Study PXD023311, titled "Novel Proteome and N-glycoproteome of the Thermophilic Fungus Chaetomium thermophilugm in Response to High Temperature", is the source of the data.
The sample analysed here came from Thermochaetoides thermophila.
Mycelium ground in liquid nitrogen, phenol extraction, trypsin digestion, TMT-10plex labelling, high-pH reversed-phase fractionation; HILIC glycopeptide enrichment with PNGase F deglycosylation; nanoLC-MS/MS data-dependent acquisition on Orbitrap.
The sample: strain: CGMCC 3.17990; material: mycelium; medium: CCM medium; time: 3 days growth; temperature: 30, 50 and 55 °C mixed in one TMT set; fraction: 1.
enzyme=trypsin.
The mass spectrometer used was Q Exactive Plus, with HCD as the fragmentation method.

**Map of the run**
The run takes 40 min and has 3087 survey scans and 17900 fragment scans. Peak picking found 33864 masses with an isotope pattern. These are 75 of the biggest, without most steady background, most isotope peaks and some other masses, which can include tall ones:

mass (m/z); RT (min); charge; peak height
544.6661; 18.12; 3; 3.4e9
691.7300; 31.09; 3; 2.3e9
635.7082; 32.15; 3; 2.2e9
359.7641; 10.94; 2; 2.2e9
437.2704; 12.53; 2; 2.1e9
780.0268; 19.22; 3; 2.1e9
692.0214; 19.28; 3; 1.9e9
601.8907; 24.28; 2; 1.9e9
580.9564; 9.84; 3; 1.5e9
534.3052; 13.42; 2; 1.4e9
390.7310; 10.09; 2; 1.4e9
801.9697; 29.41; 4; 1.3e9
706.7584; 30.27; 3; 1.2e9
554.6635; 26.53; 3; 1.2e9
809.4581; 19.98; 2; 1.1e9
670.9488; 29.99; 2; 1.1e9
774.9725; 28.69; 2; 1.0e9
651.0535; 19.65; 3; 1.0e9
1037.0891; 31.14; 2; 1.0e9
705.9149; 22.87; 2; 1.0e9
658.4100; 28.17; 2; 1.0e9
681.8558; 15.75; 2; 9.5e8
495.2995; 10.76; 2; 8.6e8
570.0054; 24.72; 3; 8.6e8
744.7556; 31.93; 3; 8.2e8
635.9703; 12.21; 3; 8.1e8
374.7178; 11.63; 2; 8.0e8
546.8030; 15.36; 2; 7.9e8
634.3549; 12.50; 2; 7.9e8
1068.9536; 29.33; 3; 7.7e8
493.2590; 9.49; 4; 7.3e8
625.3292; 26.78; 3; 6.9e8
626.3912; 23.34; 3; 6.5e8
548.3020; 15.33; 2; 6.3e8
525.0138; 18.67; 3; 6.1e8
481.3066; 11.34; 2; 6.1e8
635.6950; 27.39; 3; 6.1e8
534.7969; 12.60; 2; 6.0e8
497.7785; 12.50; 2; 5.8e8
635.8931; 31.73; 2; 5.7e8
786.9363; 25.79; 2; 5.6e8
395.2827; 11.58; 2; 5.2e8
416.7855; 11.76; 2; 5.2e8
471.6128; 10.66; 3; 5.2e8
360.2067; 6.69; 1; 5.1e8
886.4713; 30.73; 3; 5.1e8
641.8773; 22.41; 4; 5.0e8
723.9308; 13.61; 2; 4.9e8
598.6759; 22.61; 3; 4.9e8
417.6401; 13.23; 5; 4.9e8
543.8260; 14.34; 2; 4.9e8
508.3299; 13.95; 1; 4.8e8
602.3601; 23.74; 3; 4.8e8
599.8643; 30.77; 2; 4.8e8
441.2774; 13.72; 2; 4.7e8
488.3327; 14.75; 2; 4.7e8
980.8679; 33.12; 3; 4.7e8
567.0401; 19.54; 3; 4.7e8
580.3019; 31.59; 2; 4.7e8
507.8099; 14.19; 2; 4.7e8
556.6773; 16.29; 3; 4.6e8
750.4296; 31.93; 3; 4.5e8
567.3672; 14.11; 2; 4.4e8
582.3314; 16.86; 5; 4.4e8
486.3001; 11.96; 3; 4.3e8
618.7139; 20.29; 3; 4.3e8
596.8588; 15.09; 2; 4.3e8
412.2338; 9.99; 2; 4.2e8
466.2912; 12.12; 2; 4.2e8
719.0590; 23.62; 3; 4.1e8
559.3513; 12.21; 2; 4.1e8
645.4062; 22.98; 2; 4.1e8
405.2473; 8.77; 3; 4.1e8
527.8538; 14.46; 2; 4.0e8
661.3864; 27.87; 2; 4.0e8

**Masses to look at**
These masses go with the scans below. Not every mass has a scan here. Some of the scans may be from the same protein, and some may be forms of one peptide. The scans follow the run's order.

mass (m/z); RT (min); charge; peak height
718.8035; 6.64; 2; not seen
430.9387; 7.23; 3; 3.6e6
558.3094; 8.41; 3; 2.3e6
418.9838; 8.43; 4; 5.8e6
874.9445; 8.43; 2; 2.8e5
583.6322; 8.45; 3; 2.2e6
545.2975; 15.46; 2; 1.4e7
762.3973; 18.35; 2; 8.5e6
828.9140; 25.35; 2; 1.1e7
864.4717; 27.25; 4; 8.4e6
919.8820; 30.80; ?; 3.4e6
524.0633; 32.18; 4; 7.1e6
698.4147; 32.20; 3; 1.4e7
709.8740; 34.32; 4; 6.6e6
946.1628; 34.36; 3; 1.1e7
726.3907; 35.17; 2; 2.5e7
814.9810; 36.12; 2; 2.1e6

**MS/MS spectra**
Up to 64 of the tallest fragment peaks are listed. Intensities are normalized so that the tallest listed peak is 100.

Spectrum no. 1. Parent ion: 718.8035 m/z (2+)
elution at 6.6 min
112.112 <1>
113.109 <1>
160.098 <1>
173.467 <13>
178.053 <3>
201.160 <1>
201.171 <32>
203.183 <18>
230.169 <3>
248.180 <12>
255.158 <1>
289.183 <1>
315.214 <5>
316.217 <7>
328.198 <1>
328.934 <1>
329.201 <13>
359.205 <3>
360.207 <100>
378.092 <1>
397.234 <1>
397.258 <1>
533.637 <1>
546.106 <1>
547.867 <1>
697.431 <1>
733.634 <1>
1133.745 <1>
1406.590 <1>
Assigned peaks: -
Leading candidate: unknown

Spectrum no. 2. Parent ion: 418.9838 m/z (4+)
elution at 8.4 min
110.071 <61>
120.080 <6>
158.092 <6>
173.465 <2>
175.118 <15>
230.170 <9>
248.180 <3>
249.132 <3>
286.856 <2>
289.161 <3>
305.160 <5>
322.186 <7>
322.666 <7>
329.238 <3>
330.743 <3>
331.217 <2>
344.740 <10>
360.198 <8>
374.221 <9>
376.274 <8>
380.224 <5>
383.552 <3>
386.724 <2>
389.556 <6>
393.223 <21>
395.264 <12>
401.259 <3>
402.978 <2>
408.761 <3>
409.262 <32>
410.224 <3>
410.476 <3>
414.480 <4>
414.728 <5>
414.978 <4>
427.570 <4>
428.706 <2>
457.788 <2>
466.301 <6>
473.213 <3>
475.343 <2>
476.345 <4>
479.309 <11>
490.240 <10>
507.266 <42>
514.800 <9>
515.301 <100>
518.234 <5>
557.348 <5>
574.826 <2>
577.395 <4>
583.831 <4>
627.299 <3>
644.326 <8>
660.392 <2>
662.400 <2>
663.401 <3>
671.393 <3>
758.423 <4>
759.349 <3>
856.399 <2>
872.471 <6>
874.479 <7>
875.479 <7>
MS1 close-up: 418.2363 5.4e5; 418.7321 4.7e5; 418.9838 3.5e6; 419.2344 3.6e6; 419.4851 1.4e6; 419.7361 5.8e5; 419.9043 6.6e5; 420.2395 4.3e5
Assigned peaks:
| m/z | ion |
|---|---|
| 515.301 | b(5)++ |
| 110.071 | immonium H |
| 507.266 | y(4)+ |
| 409.262 | b(3)++ |
| 393.223 | y(3)+ |
| 175.118 | y(1)+ |
| 490.240 | y(4)-NH3+ |
| 344.740 | b(2)++ |
| 230.170 | intact tag |
| 644.326 | y(5)+ |
| 322.186 | y(2)+ |
| 322.666 | y(5)++ |
| 389.556 | b(6)+++ |
| 158.092 | y(1)-NH3+ |
| 120.080 | immonium F |
| 305.160 | y(2)-NH3+ |
| 414.728 | parent-NH3++++ |
| 414.978 | parent-NH3++++ isotope |
| 583.831 | b(6)++ |
| 427.570 | b(7)+++ |
| 414.480 | parent-H2O++++ |
| 627.299 | y(5)-NH3+ |
| 759.349 | y(6)+ |
| 856.399 | y(7)+ |
| 574.826 | b(6)-H2O++ |
| 428.706 | y(7)++ |
| 457.788 | b(4)++ |
| 331.217 | b(1)+ |
Leading candidate: (+229.16)-TK(+229.16)EPDHNAFR
Confidence in the match: 99%
Protein: Mtf2-like C-terminal domain-containing protein (CTHT_0049280, G0SB87, Chaetomium thermophilum)

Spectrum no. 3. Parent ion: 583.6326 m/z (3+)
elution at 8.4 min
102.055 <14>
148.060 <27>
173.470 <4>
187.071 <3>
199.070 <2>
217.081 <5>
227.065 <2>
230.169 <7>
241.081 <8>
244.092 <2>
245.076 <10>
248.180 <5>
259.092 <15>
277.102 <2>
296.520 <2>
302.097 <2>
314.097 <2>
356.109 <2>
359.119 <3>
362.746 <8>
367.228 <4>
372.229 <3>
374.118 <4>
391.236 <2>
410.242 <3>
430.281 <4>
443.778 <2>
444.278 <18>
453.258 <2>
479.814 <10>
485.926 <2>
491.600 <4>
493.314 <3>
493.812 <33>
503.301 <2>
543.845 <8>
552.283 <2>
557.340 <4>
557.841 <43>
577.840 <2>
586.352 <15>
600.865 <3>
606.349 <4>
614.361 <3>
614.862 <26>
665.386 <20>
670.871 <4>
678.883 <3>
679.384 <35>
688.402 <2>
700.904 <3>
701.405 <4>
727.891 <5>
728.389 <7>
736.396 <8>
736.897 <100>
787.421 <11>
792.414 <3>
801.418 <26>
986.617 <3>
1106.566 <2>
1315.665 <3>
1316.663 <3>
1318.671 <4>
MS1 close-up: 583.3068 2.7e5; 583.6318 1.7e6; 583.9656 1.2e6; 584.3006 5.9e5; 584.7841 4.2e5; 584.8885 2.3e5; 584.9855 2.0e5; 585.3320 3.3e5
Assigned peaks:
| m/z | ion |
|---|---|
| 736.897 | b(9)++ |
| 557.841 | b(5)++ |
| 679.384 | b(8)++ |
| 493.812 | b(4)++ |
| 148.060 | y(1)+ |
| 614.862 | b(7)++ |
| 801.418 | b(10)++ |
| 444.278 | b(3)++ |
| 586.352 | b(6)++ |
| 259.092 | y(2)-H2O+ |
| 102.055 | immonium E |
| 245.076 | internal ED |
| 362.746 | b(2)++ |
| 728.389 | b(9)-NH3++ |
| 230.169 | intact tag |
| 727.891 | b(9)-H2O++ |
| 217.081 | internal ED-CO |
| 670.871 | b(8)-NH3++ |
| 374.118 | y(3)-H2O+ |
| 367.228 | b(1)+ |
| 606.349 | b(7)-NH3++ |
| 359.119 | internal GGED |
| 792.414 | b(10)-H2O++ |
| 187.071 | internal GE |
| 986.617 | b(4)+ |
| 227.065 | internal ED-H2O |
| 244.092 | internal GGE |
| 277.102 | y(2)+ |
| 577.840 | b(6)-NH3++ |
| 302.097 | internal GED |
Leading candidate: (+229.16)-HK(+229.16)YVQGGEDEE
Confidence in the match: 99%
Protein: Complex III subunit 9 (CTHT_0056410, G0SC94, Chaetomium thermophilum)

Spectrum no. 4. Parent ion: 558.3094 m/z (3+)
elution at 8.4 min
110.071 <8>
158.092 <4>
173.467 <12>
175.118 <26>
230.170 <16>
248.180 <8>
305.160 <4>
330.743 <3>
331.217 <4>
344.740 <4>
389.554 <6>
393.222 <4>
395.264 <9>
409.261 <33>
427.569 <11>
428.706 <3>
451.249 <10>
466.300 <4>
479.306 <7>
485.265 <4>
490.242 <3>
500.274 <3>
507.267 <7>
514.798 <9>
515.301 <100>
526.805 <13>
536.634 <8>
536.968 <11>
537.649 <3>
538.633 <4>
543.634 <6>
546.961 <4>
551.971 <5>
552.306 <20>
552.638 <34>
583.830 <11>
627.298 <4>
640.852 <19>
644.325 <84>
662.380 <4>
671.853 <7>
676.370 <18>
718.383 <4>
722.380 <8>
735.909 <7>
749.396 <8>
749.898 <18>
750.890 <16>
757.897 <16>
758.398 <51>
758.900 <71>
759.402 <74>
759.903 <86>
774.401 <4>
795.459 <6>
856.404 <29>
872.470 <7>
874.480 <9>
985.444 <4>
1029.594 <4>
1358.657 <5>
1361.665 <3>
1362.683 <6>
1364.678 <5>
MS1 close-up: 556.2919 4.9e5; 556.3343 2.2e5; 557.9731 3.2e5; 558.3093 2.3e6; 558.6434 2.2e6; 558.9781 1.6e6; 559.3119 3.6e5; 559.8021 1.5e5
Same neutral mass as scan 2, at another charge and at about the same time. Recurring here: that scan's b(5)++, b(6)++, y(1)+, y(3)+, y(4)+, y(5)+, y(7)+ and y(7)++.
Assigned peaks:
| m/z | ion |
|---|---|
| 515.301 | b(5)++ |
| 644.325 | y(5)+ |
| 552.638 | parent-NH3+++ |
| 409.261 | b(3)++ |
| 856.404 | y(7)+ |
| 175.118 | y(1)+ |
| 552.306 | parent-H2O+++ |
| 640.852 | b(7)++ |
| 676.370 | b(8)++ |
| 749.898 | b(9)++ |
| 230.170 | intact tag |
| 583.830 | b(6)++ |
| 110.071 | immonium H |
| 671.853 | y(9)++ |
| 507.267 | y(4)+ |
| 985.444 | y(8)+ |
| 1029.594 | b(5)+ |
| 305.160 | y(2)-NH3+ |
| 393.222 | y(3)+ |
| 344.740 | b(2)++ |
| 158.092 | y(1)-NH3+ |
| 627.298 | y(5)-NH3+ |
| 331.217 | b(1)+ |
| 428.706 | y(7)++ |
| 490.242 | y(4)-NH3+ |
Leading candidate: (+229.16)-TK(+229.16)EPDHNAFR
Confidence in the match: 99%
Protein: Mtf2-like C-terminal domain-containing protein (CTHT_0049280, G0SB87, Chaetomium thermophilum)

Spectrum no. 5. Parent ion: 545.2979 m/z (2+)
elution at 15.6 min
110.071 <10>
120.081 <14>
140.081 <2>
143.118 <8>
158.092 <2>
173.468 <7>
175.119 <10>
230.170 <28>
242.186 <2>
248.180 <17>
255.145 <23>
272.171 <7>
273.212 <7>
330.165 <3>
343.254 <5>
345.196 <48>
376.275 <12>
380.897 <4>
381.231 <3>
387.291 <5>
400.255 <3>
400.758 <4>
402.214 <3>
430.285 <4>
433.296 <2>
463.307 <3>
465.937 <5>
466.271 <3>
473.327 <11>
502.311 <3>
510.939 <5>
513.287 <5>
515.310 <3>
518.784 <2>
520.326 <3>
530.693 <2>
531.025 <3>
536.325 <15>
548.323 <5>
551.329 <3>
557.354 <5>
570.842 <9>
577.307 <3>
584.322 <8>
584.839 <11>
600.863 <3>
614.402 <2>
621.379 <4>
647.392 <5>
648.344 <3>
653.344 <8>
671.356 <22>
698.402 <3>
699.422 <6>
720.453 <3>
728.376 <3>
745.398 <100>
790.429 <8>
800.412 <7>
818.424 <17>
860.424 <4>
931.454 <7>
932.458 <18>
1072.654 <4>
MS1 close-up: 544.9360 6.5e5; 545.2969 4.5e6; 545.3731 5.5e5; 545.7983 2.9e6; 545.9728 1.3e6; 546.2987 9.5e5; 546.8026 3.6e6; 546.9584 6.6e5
Assigned peaks:
| m/z | ion |
|---|---|
| 745.398 | y(7)+ |
| 345.196 | b(1)+ |
| 230.170 | intact tag |
| 255.145 | y(2)-NH3+ |
| 671.356 | b(5)+ |
| 818.424 | b(6)+ |
| 120.081 | immonium F |
| 175.119 | y(1)+ |
| 584.322 | b(4)+ |
| 653.344 | b(5)-H2O+ |
| 790.429 | a(6)+ |
| 800.412 | b(6)-H2O+ |
| 272.171 | y(2)+ |
| 513.287 | b(3)+ |
| 402.214 | y(3)-NH3+ |
| 577.307 | y(5)+ |
| 648.344 | y(6)+ |
| 728.376 | y(7)-NH3+ |
| 158.092 | y(1)-NH3+ |
Leading candidate: (+229.16)-DPAASFPR
Confidence in the match: 99%
Protein: J domain-containing protein (CTHT_0070160, G0SHI7, Chaetomium thermophilum)

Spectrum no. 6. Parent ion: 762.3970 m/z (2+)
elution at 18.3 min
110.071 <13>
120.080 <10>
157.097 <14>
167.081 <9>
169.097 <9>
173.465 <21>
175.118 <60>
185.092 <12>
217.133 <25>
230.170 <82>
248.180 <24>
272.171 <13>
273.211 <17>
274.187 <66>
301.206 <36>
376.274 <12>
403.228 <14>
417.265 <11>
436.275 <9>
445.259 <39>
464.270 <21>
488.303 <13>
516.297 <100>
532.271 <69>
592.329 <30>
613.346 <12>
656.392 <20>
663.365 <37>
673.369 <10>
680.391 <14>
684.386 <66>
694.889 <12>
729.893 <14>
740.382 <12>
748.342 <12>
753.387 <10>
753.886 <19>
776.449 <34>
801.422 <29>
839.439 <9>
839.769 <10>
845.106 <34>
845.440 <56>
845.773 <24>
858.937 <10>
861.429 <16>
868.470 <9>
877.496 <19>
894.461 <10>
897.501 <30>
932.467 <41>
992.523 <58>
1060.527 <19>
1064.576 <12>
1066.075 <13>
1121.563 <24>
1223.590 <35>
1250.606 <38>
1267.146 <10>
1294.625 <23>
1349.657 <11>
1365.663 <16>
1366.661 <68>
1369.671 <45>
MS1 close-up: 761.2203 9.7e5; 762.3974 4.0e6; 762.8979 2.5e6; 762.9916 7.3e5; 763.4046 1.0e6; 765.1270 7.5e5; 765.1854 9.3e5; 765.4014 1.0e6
Assigned peaks:
| m/z | ion |
|---|---|
| 230.170 | intact tag |
| 532.271 | y(4)+ |
| 274.187 | y(2)+ |
| 175.118 | y(1)+ |
| 992.523 | b(7)+ |
| 932.467 | y(8)+ |
| 1250.606 | b(9)+ |
| 663.365 | b(4)+ |
| 301.206 | b(1)+ |
| 1223.590 | y(10)+ |
| 776.449 | b(5)+ |
| 592.329 | b(3)+ |
| 1121.563 | b(8)+ |
| 464.270 | b(2)+ |
| 1060.527 | y(9)+ |
| 753.886 | parent-NH3++ |
| 877.496 | b(6)+ |
| 273.211 | a(1)+ |
| 861.429 | y(7)+ |
| 403.228 | y(3)+ |
| 748.342 | y(6)+ |
| 753.387 | parent-H2O++ |
| 436.275 | a(2)+ |
Leading candidate: (+229.16)-AYQALTDEEVR
Confidence in the match: 99%
Protein: J domain-containing protein (CTHT_0070160, G0SHI7, Chaetomium thermophilum)

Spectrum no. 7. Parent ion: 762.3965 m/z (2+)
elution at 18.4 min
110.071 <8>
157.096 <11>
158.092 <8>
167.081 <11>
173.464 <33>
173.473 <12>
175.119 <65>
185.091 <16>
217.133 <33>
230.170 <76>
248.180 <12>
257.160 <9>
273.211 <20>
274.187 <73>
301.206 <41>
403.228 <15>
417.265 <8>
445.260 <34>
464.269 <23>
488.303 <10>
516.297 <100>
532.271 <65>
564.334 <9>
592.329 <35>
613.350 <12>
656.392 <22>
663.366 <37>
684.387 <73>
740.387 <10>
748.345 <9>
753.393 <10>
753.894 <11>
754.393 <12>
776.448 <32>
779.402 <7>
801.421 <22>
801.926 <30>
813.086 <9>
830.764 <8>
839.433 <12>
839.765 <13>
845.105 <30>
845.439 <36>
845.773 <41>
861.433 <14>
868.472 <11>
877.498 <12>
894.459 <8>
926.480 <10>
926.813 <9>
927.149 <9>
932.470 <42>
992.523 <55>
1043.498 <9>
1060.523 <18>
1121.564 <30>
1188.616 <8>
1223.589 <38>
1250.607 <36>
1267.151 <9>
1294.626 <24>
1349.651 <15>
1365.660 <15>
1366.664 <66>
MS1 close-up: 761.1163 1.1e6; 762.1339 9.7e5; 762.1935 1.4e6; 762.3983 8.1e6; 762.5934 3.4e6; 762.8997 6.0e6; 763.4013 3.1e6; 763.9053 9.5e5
The same precursor as scan 6 and at about the same time. The peaks in common include that scan's y(2)+, y(3)+, y(4)+, y(6)+, y(7)+, y(8)+, y(9)+ and y(10)+.
Assigned peaks:
| m/z | ion |
|---|---|
| 230.170 | intact tag |
| 274.187 | y(2)+ |
| 532.271 | y(4)+ |
| 175.119 | y(1)+ |
| 992.523 | b(7)+ |
| 932.470 | y(8)+ |
| 301.206 | b(1)+ |
| 1223.589 | y(10)+ |
| 663.366 | b(4)+ |
| 1250.607 | b(9)+ |
| 592.329 | b(3)+ |
| 776.448 | b(5)+ |
| 1121.564 | b(8)+ |
| 464.269 | b(2)+ |
| 273.211 | a(1)+ |
| 1060.523 | y(9)+ |
| 403.228 | y(3)+ |
| 861.433 | y(7)+ |
| 877.498 | b(6)+ |
| 754.393 | parent-H2O++ 2nd isotope |
| 753.894 | parent-H2O++ isotope |
| 753.393 | parent-H2O++ |
| 748.345 | y(6)+ |
| 564.334 | a(3)+ |
| 257.160 | y(2)-NH3+ |
| 1043.498 | y(9)-NH3+ |
| 158.092 | y(1)-NH3+ |
Leading candidate: (+229.16)-AYQALTDEEVR
Confidence in the match: 99%
Protein: J domain-containing protein (CTHT_0070160, G0SHI7, Chaetomium thermophilum)

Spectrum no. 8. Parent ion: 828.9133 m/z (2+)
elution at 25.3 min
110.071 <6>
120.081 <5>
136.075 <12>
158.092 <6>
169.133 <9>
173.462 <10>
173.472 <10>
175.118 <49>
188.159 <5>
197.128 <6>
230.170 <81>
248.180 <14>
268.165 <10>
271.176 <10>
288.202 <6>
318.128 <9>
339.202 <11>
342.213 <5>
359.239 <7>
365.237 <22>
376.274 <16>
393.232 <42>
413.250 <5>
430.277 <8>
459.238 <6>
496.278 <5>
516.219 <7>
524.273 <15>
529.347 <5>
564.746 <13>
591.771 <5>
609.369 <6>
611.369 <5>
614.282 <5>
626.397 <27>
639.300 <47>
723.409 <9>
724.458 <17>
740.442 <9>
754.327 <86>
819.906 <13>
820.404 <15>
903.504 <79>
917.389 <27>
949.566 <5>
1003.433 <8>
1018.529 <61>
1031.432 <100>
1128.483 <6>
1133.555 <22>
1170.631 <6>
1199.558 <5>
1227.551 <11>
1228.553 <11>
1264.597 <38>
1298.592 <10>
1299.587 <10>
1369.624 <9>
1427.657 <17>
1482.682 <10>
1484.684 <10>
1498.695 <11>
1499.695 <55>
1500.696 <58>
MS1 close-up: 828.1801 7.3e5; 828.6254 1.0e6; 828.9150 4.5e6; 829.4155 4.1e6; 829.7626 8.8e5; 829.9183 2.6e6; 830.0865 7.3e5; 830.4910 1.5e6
Assigned peaks:
| m/z | ion |
|---|---|
| 1031.432 | b(6)+ |
| 754.327 | b(4)+ |
| 230.170 | intact tag |
| 903.504 | y(8)+ |
| 1018.529 | y(9)+ |
| 175.118 | y(1)+ |
| 639.300 | b(3)+ |
| 393.232 | b(1)+ |
| 1264.597 | y(11)+ |
| 626.397 | y(6)+ |
| 917.389 | b(5)+ |
| 365.237 | a(1)+ |
| 1133.555 | y(10)+ |
| 524.273 | b(2)+ |
| 820.404 | parent-NH3++ |
| 819.906 | parent-H2O++ |
| 136.075 | immonium Y |
| 1228.553 | b(8)+ isotope |
| 339.202 | internal PVAA |
| 1227.551 | b(8)+ |
| 271.176 | y(2)-NH3+ |
| 1299.587 | b(9)+ isotope |
| 1298.592 | b(9)+ |
| 268.165 | internal PVA |
| 723.409 | y(7)-NH3+ |
| 169.133 | internal PV-CO |
| 1369.624 | b(10)+ |
| 740.442 | y(7)+ |
| 1003.433 | a(6)+ |
| 430.277 | y(4)+ |
| 359.239 | y(3)+ |
| 609.369 | y(6)-NH3+ |
| 288.202 | y(2)+ |
| 158.092 | y(1)-NH3+ |
| 1128.483 | b(7)+ |
| 197.128 | internal PV |
| 1199.558 | a(8)+ |
| 529.347 | y(5)+ |
| 496.278 | a(2)+ |
| 342.213 | y(3)-NH3+ |
| 413.250 | y(4)-NH3+ |
Leading candidate: (+229.16)-YMDDYNPVAAIR
Confidence in the match: 99%
Protein: Probable methionine--tRNA ligase, mitochondrial (CTHT_0061510, G0SFC0, Chaetomium thermophilum)

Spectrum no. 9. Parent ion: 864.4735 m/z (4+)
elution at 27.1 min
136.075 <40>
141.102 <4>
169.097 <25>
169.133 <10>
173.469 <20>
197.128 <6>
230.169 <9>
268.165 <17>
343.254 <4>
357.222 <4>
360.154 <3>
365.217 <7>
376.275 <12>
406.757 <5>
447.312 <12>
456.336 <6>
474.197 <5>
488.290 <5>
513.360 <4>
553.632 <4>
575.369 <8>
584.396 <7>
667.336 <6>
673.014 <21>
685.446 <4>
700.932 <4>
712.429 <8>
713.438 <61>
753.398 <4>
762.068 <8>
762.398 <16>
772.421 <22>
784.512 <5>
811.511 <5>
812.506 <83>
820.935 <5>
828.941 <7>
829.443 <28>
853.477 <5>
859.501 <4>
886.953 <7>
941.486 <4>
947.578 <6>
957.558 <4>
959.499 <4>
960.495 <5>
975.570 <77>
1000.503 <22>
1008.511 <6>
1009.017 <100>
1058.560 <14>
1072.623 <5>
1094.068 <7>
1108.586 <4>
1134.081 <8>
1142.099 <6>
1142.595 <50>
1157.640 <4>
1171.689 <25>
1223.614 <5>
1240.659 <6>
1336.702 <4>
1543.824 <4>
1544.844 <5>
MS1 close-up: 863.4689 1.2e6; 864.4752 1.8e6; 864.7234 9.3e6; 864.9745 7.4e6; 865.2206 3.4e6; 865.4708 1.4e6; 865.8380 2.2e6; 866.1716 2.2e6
Assigned peaks: -
Leading candidate: none found

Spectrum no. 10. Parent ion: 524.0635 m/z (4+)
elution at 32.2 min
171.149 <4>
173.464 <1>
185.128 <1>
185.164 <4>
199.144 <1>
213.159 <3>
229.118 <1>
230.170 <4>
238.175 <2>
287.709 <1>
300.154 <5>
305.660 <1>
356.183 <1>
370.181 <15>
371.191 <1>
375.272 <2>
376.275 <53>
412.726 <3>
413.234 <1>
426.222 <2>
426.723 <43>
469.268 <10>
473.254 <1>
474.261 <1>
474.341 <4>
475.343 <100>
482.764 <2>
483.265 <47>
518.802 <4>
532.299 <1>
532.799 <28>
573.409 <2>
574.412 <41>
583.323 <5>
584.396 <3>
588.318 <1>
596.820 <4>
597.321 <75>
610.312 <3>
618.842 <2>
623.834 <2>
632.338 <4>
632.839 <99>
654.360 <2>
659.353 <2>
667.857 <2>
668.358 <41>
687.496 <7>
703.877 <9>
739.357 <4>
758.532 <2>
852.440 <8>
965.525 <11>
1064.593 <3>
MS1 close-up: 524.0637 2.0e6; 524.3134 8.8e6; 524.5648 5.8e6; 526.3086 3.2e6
Assigned peaks:
| m/z | ion |
|---|---|
| 475.343 | y(2)+ |
| 632.839 | b(9)++ |
| 597.321 | b(8)++ |
| 376.275 | y(1)+ |
| 483.265 | b(6)++ |
| 426.723 | b(5)++ |
| 668.358 | b(10)++ |
| 574.412 | y(3)+ |
| 532.799 | b(7)++ |
| 370.181 | b(4)++ |
| 965.525 | b(6)+ |
| 703.877 | b(11)++ |
| 852.440 | b(5)+ |
| 687.496 | y(4)+ |
| 300.154 | internal VEA |
| 185.164 | internal IV-CO |
| 230.170 | intact tag |
| 739.357 | b(4)+ |
| 171.149 | internal VV-CO |
| 213.159 | internal IV |
| 1064.593 | b(7)+ |
| 610.312 | b(3)+ |
| 623.834 | b(9)-H2O++ |
| 238.175 | y(2)++ |
| 659.353 | b(10)-H2O++ |
| 758.532 | y(5)+ |
| 185.128 | internal AL |
| 371.191 | internal VEAA |
| 199.144 | internal VV |
| 229.118 | internal VE |
| 305.660 | b(3)++ |
| 287.709 | y(3)++ |
| 474.261 | b(6)-H2O++ |
| 588.318 | b(8)-H2O++ |
| 473.254 | b(2)+ |
Leading candidate: (+229.16)-NEHELIVEAAALVVK(+229.16)
Confidence in the match: 99%
Protein: Phosphoribosylglycinamide formyltransferase (CTHT_0069060, G0SH82, Chaetomium thermophilum)

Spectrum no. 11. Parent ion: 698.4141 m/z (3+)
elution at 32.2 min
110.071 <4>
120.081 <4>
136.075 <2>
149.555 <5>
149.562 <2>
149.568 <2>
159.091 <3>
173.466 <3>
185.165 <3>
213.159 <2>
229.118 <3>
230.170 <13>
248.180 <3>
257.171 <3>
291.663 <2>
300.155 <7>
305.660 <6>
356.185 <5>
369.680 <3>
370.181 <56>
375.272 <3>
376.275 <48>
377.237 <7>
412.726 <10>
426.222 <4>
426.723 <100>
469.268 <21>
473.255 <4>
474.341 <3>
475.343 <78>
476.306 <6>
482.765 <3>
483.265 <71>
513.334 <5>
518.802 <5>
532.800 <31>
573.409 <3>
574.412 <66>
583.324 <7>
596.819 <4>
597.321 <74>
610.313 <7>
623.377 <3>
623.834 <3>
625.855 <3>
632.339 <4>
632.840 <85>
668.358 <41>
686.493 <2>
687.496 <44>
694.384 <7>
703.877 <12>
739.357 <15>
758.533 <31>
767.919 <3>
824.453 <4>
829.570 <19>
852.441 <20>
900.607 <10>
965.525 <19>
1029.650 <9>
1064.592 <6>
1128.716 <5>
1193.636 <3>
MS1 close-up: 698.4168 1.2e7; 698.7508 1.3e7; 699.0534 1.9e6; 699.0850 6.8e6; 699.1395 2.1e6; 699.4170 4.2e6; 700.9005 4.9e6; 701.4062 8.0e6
The same neutral mass as scan 10, at another charge and at about the same time. The peaks in common include that scan's b(9)++, b(10)++, b(11)++, y(1)+, y(2)+, y(3)+, y(4)+ and y(5)+.
Assigned peaks:
| m/z | ion |
|---|---|
| 426.723 | b(5)++ |
| 632.840 | b(9)++ |
| 475.343 | y(2)+ |
| 597.321 | b(8)++ |
| 483.265 | b(6)++ |
| 574.412 | y(3)+ |
| 370.181 | b(4)++ |
| 376.275 | y(1)+ |
| 687.496 | y(4)+ |
| 668.358 | b(10)++ |
| 758.533 | y(5)+ |
| 532.800 | b(7)++ |
| 852.441 | b(5)+ |
| 965.525 | b(6)+ |
| 829.570 | y(6)+ |
| 739.357 | b(4)+ |
| 230.170 | intact tag |
| 703.877 | b(11)++ |
| 900.607 | y(7)+ |
| 1029.650 | y(8)+ |
| 610.313 | b(3)+ |
| 300.155 | internal VEA |
| 1064.592 | b(7)+ |
| 305.660 | b(3)++ |
| 1128.716 | y(9)+ |
| 110.071 | immonium H |
| 473.255 | b(2)+ |
| 185.165 | internal IV-CO |
| 623.834 | b(9)-H2O++ |
| 229.118 | internal VE |
| 1193.636 | b(8)+ |
| 213.159 | internal IV |
Leading candidate: (+229.16)-NEHELIVEAAALVVK(+229.16)
Confidence in the match: 99%
Protein: Phosphoribosylglycinamide formyltransferase (CTHT_0069060, G0SH82, Chaetomium thermophilum)

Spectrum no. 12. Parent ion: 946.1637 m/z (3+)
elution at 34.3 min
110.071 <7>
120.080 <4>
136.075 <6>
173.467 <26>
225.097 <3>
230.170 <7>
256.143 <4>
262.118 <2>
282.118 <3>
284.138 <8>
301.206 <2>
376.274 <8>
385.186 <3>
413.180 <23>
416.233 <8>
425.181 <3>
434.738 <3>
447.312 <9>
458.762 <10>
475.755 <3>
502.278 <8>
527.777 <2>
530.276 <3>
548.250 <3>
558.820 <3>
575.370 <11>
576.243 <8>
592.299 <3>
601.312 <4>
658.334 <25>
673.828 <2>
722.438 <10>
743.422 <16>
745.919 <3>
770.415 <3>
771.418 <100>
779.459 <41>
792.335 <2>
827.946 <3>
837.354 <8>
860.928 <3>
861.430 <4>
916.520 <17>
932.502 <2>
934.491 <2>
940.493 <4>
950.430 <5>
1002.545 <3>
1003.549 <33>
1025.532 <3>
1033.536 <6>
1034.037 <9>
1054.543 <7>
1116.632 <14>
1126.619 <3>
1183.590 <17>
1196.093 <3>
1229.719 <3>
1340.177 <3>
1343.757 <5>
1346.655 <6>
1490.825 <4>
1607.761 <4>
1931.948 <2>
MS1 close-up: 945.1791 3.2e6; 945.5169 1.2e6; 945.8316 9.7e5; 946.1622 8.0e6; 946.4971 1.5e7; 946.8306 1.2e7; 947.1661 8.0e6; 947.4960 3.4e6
Assigned peaks:
| m/z | ion |
|---|---|
| 771.418 | b(6)+ |
| 779.459 | y(5)+ |
| 1003.549 | y(7)+ |
| 658.334 | b(5)+ |
| 413.180 | internal PWE |
| 916.520 | y(6)+ |
| 1183.590 | b(9)+ |
| 743.422 | a(6)+ |
| 1116.632 | y(8)+ |
| 575.370 | y(3)+ |
| 722.438 | y(4)+ |
| 458.762 | y(6)++ |
| 447.312 | y(2)+ |
| 1034.037 | y(15)++ isotope |
| 576.243 | internal PWEY |
| 284.138 | internal PW |
| 376.274 | y(1)+ |
| 837.354 | internal PWEYFN |
| 416.233 | b(2)+ |
| 502.278 | y(7)++ |
| 1054.543 | b(8)+ |
| 230.170 | intact tag |
| 110.071 | immonium H |
| 1033.536 | y(15)++ |
| 136.075 | immonium Y |
| 1346.655 | b(10)+ |
| 1343.757 | y(10)+ |
| 940.493 | parent-NH3+++ |
| 120.080 | immonium F |
| 256.143 | internal PW-CO |
| 601.312 | b(4)+ |
| 1490.825 | y(11)+ |
| 1607.761 | b(12)+ |
| 1229.719 | y(9)+ |
| 558.820 | y(8)++ |
| 530.276 | b(3)+ |
| 225.097 | internal SH |
| 282.118 | internal SHG |
| 745.919 | y(11)++ |
| 425.181 | internal YFN |
| 301.206 | b(1)+ |
| 262.118 | internal FN |
Leading candidate: (+229.16)-ADNAGIPWEYFNLISHGFQAK(+229.16)
Confidence in the match: 99%
Protein: Phosphoribosylglycinamide formyltransferase (CTHT_0069060, G0SH82, Chaetomium thermophilum)

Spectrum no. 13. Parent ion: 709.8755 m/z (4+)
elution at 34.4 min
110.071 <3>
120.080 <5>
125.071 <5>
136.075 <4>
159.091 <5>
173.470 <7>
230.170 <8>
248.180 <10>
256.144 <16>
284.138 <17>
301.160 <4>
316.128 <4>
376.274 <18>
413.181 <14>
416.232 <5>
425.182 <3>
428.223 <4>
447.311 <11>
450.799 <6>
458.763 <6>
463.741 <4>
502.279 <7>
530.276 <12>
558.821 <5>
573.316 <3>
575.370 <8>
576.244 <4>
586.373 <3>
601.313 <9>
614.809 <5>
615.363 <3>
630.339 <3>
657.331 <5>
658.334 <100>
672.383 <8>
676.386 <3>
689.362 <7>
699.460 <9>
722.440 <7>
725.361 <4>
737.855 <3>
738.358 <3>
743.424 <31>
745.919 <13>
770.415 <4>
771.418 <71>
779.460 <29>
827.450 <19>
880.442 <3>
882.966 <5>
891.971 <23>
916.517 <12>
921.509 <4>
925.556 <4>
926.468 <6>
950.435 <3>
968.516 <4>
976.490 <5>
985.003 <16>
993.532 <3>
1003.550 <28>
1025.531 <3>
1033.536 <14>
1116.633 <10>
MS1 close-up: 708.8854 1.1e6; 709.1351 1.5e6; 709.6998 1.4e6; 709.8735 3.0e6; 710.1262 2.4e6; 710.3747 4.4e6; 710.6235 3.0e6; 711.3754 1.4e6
Same neutral mass as scan 12, at another charge and at about the same time. Shared peaks include that scan's y(6)+, y(6)++, y(7)+, y(7)++, y(8)+, y(8)++, y(11)++ and y(15)++.
Assigned peaks:
| m/z | ion |
|---|---|
| 658.334 | b(5)+ |
| 771.418 | b(6)+ |
| 743.424 | a(6)+ |
| 779.460 | y(5)+ |
| 1003.550 | y(7)+ |
| 891.971 | y(13)++ |
| 827.450 | y(12)++ |
| 376.274 | y(1)+ |
| 284.138 | internal PW |
| 256.144 | internal PW-CO |
| 985.003 | y(14)++ |
| 1033.536 | y(15)++ |
| 413.181 | internal PWE |
| 745.919 | y(11)++ |
| 916.517 | y(6)+ |
| 530.276 | b(3)+ |
| 447.311 | y(2)+ |
| 1116.633 | y(8)+ |
| 601.313 | b(4)+ |
| 230.170 | intact tag |
| 672.383 | y(10)++ |
| 575.370 | y(3)+ |
| 502.279 | y(7)++ |
| 689.362 | y(15)+++ |
| 722.440 | y(4)+ |
| 458.763 | y(6)++ |
| 882.966 | y(13)-H2O++ |
| 120.080 | immonium F |
| 416.232 | b(2)+ |
| 558.821 | y(8)++ |
| 159.091 | immonium W |
| 976.490 | y(14)-NH3++ |
| 576.244 | internal PWEY |
| 316.128 | internal WE |
| 136.075 | immonium Y |
| 630.339 | a(5)+ |
| 615.363 | y(9)++ |
| 425.182 | internal YFN |
| 573.316 | a(4)+ |
| 110.071 | immonium H |
Leading candidate: (+229.16)-ADNAGIPWEYFNLISHGFQAK(+229.16)
Confidence in the match: 99%
Protein: Phosphoribosylglycinamide formyltransferase (CTHT_0069060, G0SH82, Chaetomium thermophilum)

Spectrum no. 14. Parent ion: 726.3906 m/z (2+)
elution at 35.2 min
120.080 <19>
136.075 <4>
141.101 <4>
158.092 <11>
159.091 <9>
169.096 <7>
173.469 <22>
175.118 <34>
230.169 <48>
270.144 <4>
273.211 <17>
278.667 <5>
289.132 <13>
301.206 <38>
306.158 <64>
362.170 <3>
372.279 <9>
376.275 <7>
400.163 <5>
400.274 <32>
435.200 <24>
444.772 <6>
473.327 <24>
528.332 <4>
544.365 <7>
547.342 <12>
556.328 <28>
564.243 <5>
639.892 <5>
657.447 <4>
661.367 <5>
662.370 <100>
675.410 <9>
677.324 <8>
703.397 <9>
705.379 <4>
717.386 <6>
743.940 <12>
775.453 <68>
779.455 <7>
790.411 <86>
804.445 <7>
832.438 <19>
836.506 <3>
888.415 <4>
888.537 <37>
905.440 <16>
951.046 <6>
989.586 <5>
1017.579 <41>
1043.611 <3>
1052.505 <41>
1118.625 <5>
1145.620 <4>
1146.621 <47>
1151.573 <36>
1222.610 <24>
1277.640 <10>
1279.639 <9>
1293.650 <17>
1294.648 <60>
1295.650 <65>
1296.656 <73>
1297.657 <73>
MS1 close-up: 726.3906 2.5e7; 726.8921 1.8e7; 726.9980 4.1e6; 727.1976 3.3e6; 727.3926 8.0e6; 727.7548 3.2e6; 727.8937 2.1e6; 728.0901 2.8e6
Assigned peaks:
| m/z | ion |
|---|---|
| 662.370 | b(4)+ |
| 790.411 | y(6)+ |
| 775.453 | b(5)+ |
| 306.158 | y(2)+ |
| 230.169 | intact tag |
| 1146.621 | b(8)+ |
| 1017.579 | b(7)+ |
| 1052.505 | y(8)+ |
| 301.206 | b(1)+ |
| 888.537 | b(6)+ |
| 1151.573 | y(9)+ |
| 175.118 | y(1)+ |
| 400.274 | b(2)+ |
| 435.200 | y(3)+ |
| 120.080 | immonium F |
| 273.211 | a(1)+ |
| 905.440 | y(7)+ |
| 289.132 | y(2)-NH3+ |
| 547.342 | b(3)+ |
| 158.092 | y(1)-NH3+ |
| 372.279 | a(2)+ |
| 677.324 | y(5)+ |
| 717.386 | parent-H2O++ |
| 564.243 | y(4)+ |
| 989.586 | a(7)+ |
| 1118.625 | a(8)+ |
| 888.415 | y(7)-NH3+ |
| 362.170 | internal VFD |
Leading candidate: (+229.16)-AVFDLLEEMR
Confidence in the match: 99%
Protein: Mtf2-like C-terminal domain-containing protein (CTHT_0049280, G0SB87, Chaetomium thermophilum)

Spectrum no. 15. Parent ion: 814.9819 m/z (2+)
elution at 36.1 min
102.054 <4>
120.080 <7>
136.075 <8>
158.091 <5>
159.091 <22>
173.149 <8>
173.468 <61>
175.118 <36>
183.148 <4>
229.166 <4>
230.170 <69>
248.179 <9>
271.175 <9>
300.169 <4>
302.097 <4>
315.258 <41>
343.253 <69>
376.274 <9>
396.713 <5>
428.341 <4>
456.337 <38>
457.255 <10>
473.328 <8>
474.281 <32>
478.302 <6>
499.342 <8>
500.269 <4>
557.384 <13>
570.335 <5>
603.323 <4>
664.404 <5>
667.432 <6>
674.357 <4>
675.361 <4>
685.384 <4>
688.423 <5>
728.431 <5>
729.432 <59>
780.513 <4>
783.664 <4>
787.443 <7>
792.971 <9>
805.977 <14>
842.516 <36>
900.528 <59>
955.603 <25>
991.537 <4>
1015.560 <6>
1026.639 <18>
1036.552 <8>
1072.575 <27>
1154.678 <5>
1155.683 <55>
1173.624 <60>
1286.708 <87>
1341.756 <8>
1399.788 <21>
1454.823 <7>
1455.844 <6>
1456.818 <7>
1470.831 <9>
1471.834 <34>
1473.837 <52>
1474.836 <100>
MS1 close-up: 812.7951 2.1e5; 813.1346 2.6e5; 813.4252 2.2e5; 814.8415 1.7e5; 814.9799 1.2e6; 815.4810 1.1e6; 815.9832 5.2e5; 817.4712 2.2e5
Assigned peaks:
| m/z | ion |
|---|---|
| 1286.708 | y(11)+ |
| 343.253 | b(1)+ |
| 230.170 | intact tag |
| 1173.624 | y(10)+ |
| 900.528 | y(7)+ |
| 729.432 | b(5)+ |
| 1155.683 | b(9)+ |
| 315.258 | a(1)+ |
| 456.337 | b(2)+ |
| 175.118 | y(1)+ |
| 842.516 | b(6)+ |
| 474.281 | y(3)+ |
| 1072.575 | y(9)+ |
| 955.603 | b(7)+ |
| 159.091 | immonium W |
| 1026.639 | b(8)+ |
| 805.977 | parent-H2O++ |
| 557.384 | b(3)+ |
| 457.255 | y(3)-NH3+ |
| 271.175 | y(2)-NH3+ |
| 1341.756 | b(10)+ |
| 787.443 | y(6)+ |
| 1015.560 | y(8)+ |
| 158.091 | y(1)-NH3+ |
| 428.341 | a(2)+ |
| 300.169 | internal WL |
| 102.054 | immonium E |
| 603.323 | y(4)+ |
| 674.357 | y(5)+ |
Leading candidate: (+229.16)-IITGDILAEWLR
Confidence in the match: 99%
Protein: DUF1237 domain-containing protein (CTHT_0034030, G0S635, Chaetomium thermophilum)

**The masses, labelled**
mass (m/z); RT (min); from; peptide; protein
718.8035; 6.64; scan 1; unknown; -
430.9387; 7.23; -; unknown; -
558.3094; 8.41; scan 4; (+229.16)-TK(+229.16)EPDHNAFR; Mtf2-like C-terminal domain-containing protein (G0SB87)
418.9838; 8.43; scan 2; (+229.16)-TK(+229.16)EPDHNAFR; Mtf2-like C-terminal domain-containing protein (G0SB87)
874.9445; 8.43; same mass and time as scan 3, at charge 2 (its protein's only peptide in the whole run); (+229.16)-HK(+229.16)YVQGGEDEE; Complex III subunit 9 (G0SC94) (rests on one peptide)
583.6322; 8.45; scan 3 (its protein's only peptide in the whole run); (+229.16)-HK(+229.16)YVQGGEDEE; Complex III subunit 9 (G0SC94) (rests on one peptide)
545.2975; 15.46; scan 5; (+229.16)-DPAASFPR; J domain-containing protein (G0SHI7)
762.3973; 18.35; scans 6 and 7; (+229.16)-AYQALTDEEVR; J domain-containing protein (G0SHI7)
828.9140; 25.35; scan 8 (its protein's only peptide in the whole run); (+229.16)-YMDDYNPVAAIR; Probable methionine--tRNA ligase, mitochondrial (G0SFC0) (rests on one peptide)
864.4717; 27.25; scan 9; unknown; -
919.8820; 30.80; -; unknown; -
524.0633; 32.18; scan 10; (+229.16)-NEHELIVEAAALVVK(+229.16); Phosphoribosylglycinamide formyltransferase (G0SH82)
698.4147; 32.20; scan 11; (+229.16)-NEHELIVEAAALVVK(+229.16); Phosphoribosylglycinamide formyltransferase (G0SH82)
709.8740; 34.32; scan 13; (+229.16)-ADNAGIPWEYFNLISHGFQAK(+229.16); Phosphoribosylglycinamide formyltransferase (G0SH82)
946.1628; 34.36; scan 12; (+229.16)-ADNAGIPWEYFNLISHGFQAK(+229.16); Phosphoribosylglycinamide formyltransferase (G0SH82)
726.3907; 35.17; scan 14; (+229.16)-AVFDLLEEMR; Mtf2-like C-terminal domain-containing protein (G0SB87)
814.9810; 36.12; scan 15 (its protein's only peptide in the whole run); (+229.16)-IITGDILAEWLR; DUF1237 domain-containing protein (G0S635) (rests on one peptide)

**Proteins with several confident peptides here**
- Scans 2, 4 and 14: 2 peptides of Mtf2-like C-terminal domain-containing protein (CTHT_0049280, G0SB87, Chaetomium thermophilum). These scans cover residues 148-157 and 400-409 of its 479 residues.
- Scans 5, 6 and 7: 2 peptides of J domain-containing protein (CTHT_0070160, G0SHI7, Chaetomium thermophilum). These scans cover residues 40-47 and 161-171 of its 703 residues.
- Scans 10, 11, 12 and 13: 2 peptides of Phosphoribosylglycinamide formyltransferase (CTHT_0069060, G0SH82, Chaetomium thermophilum). These scans cover residues 132-152 and 283-297 of its 306 residues.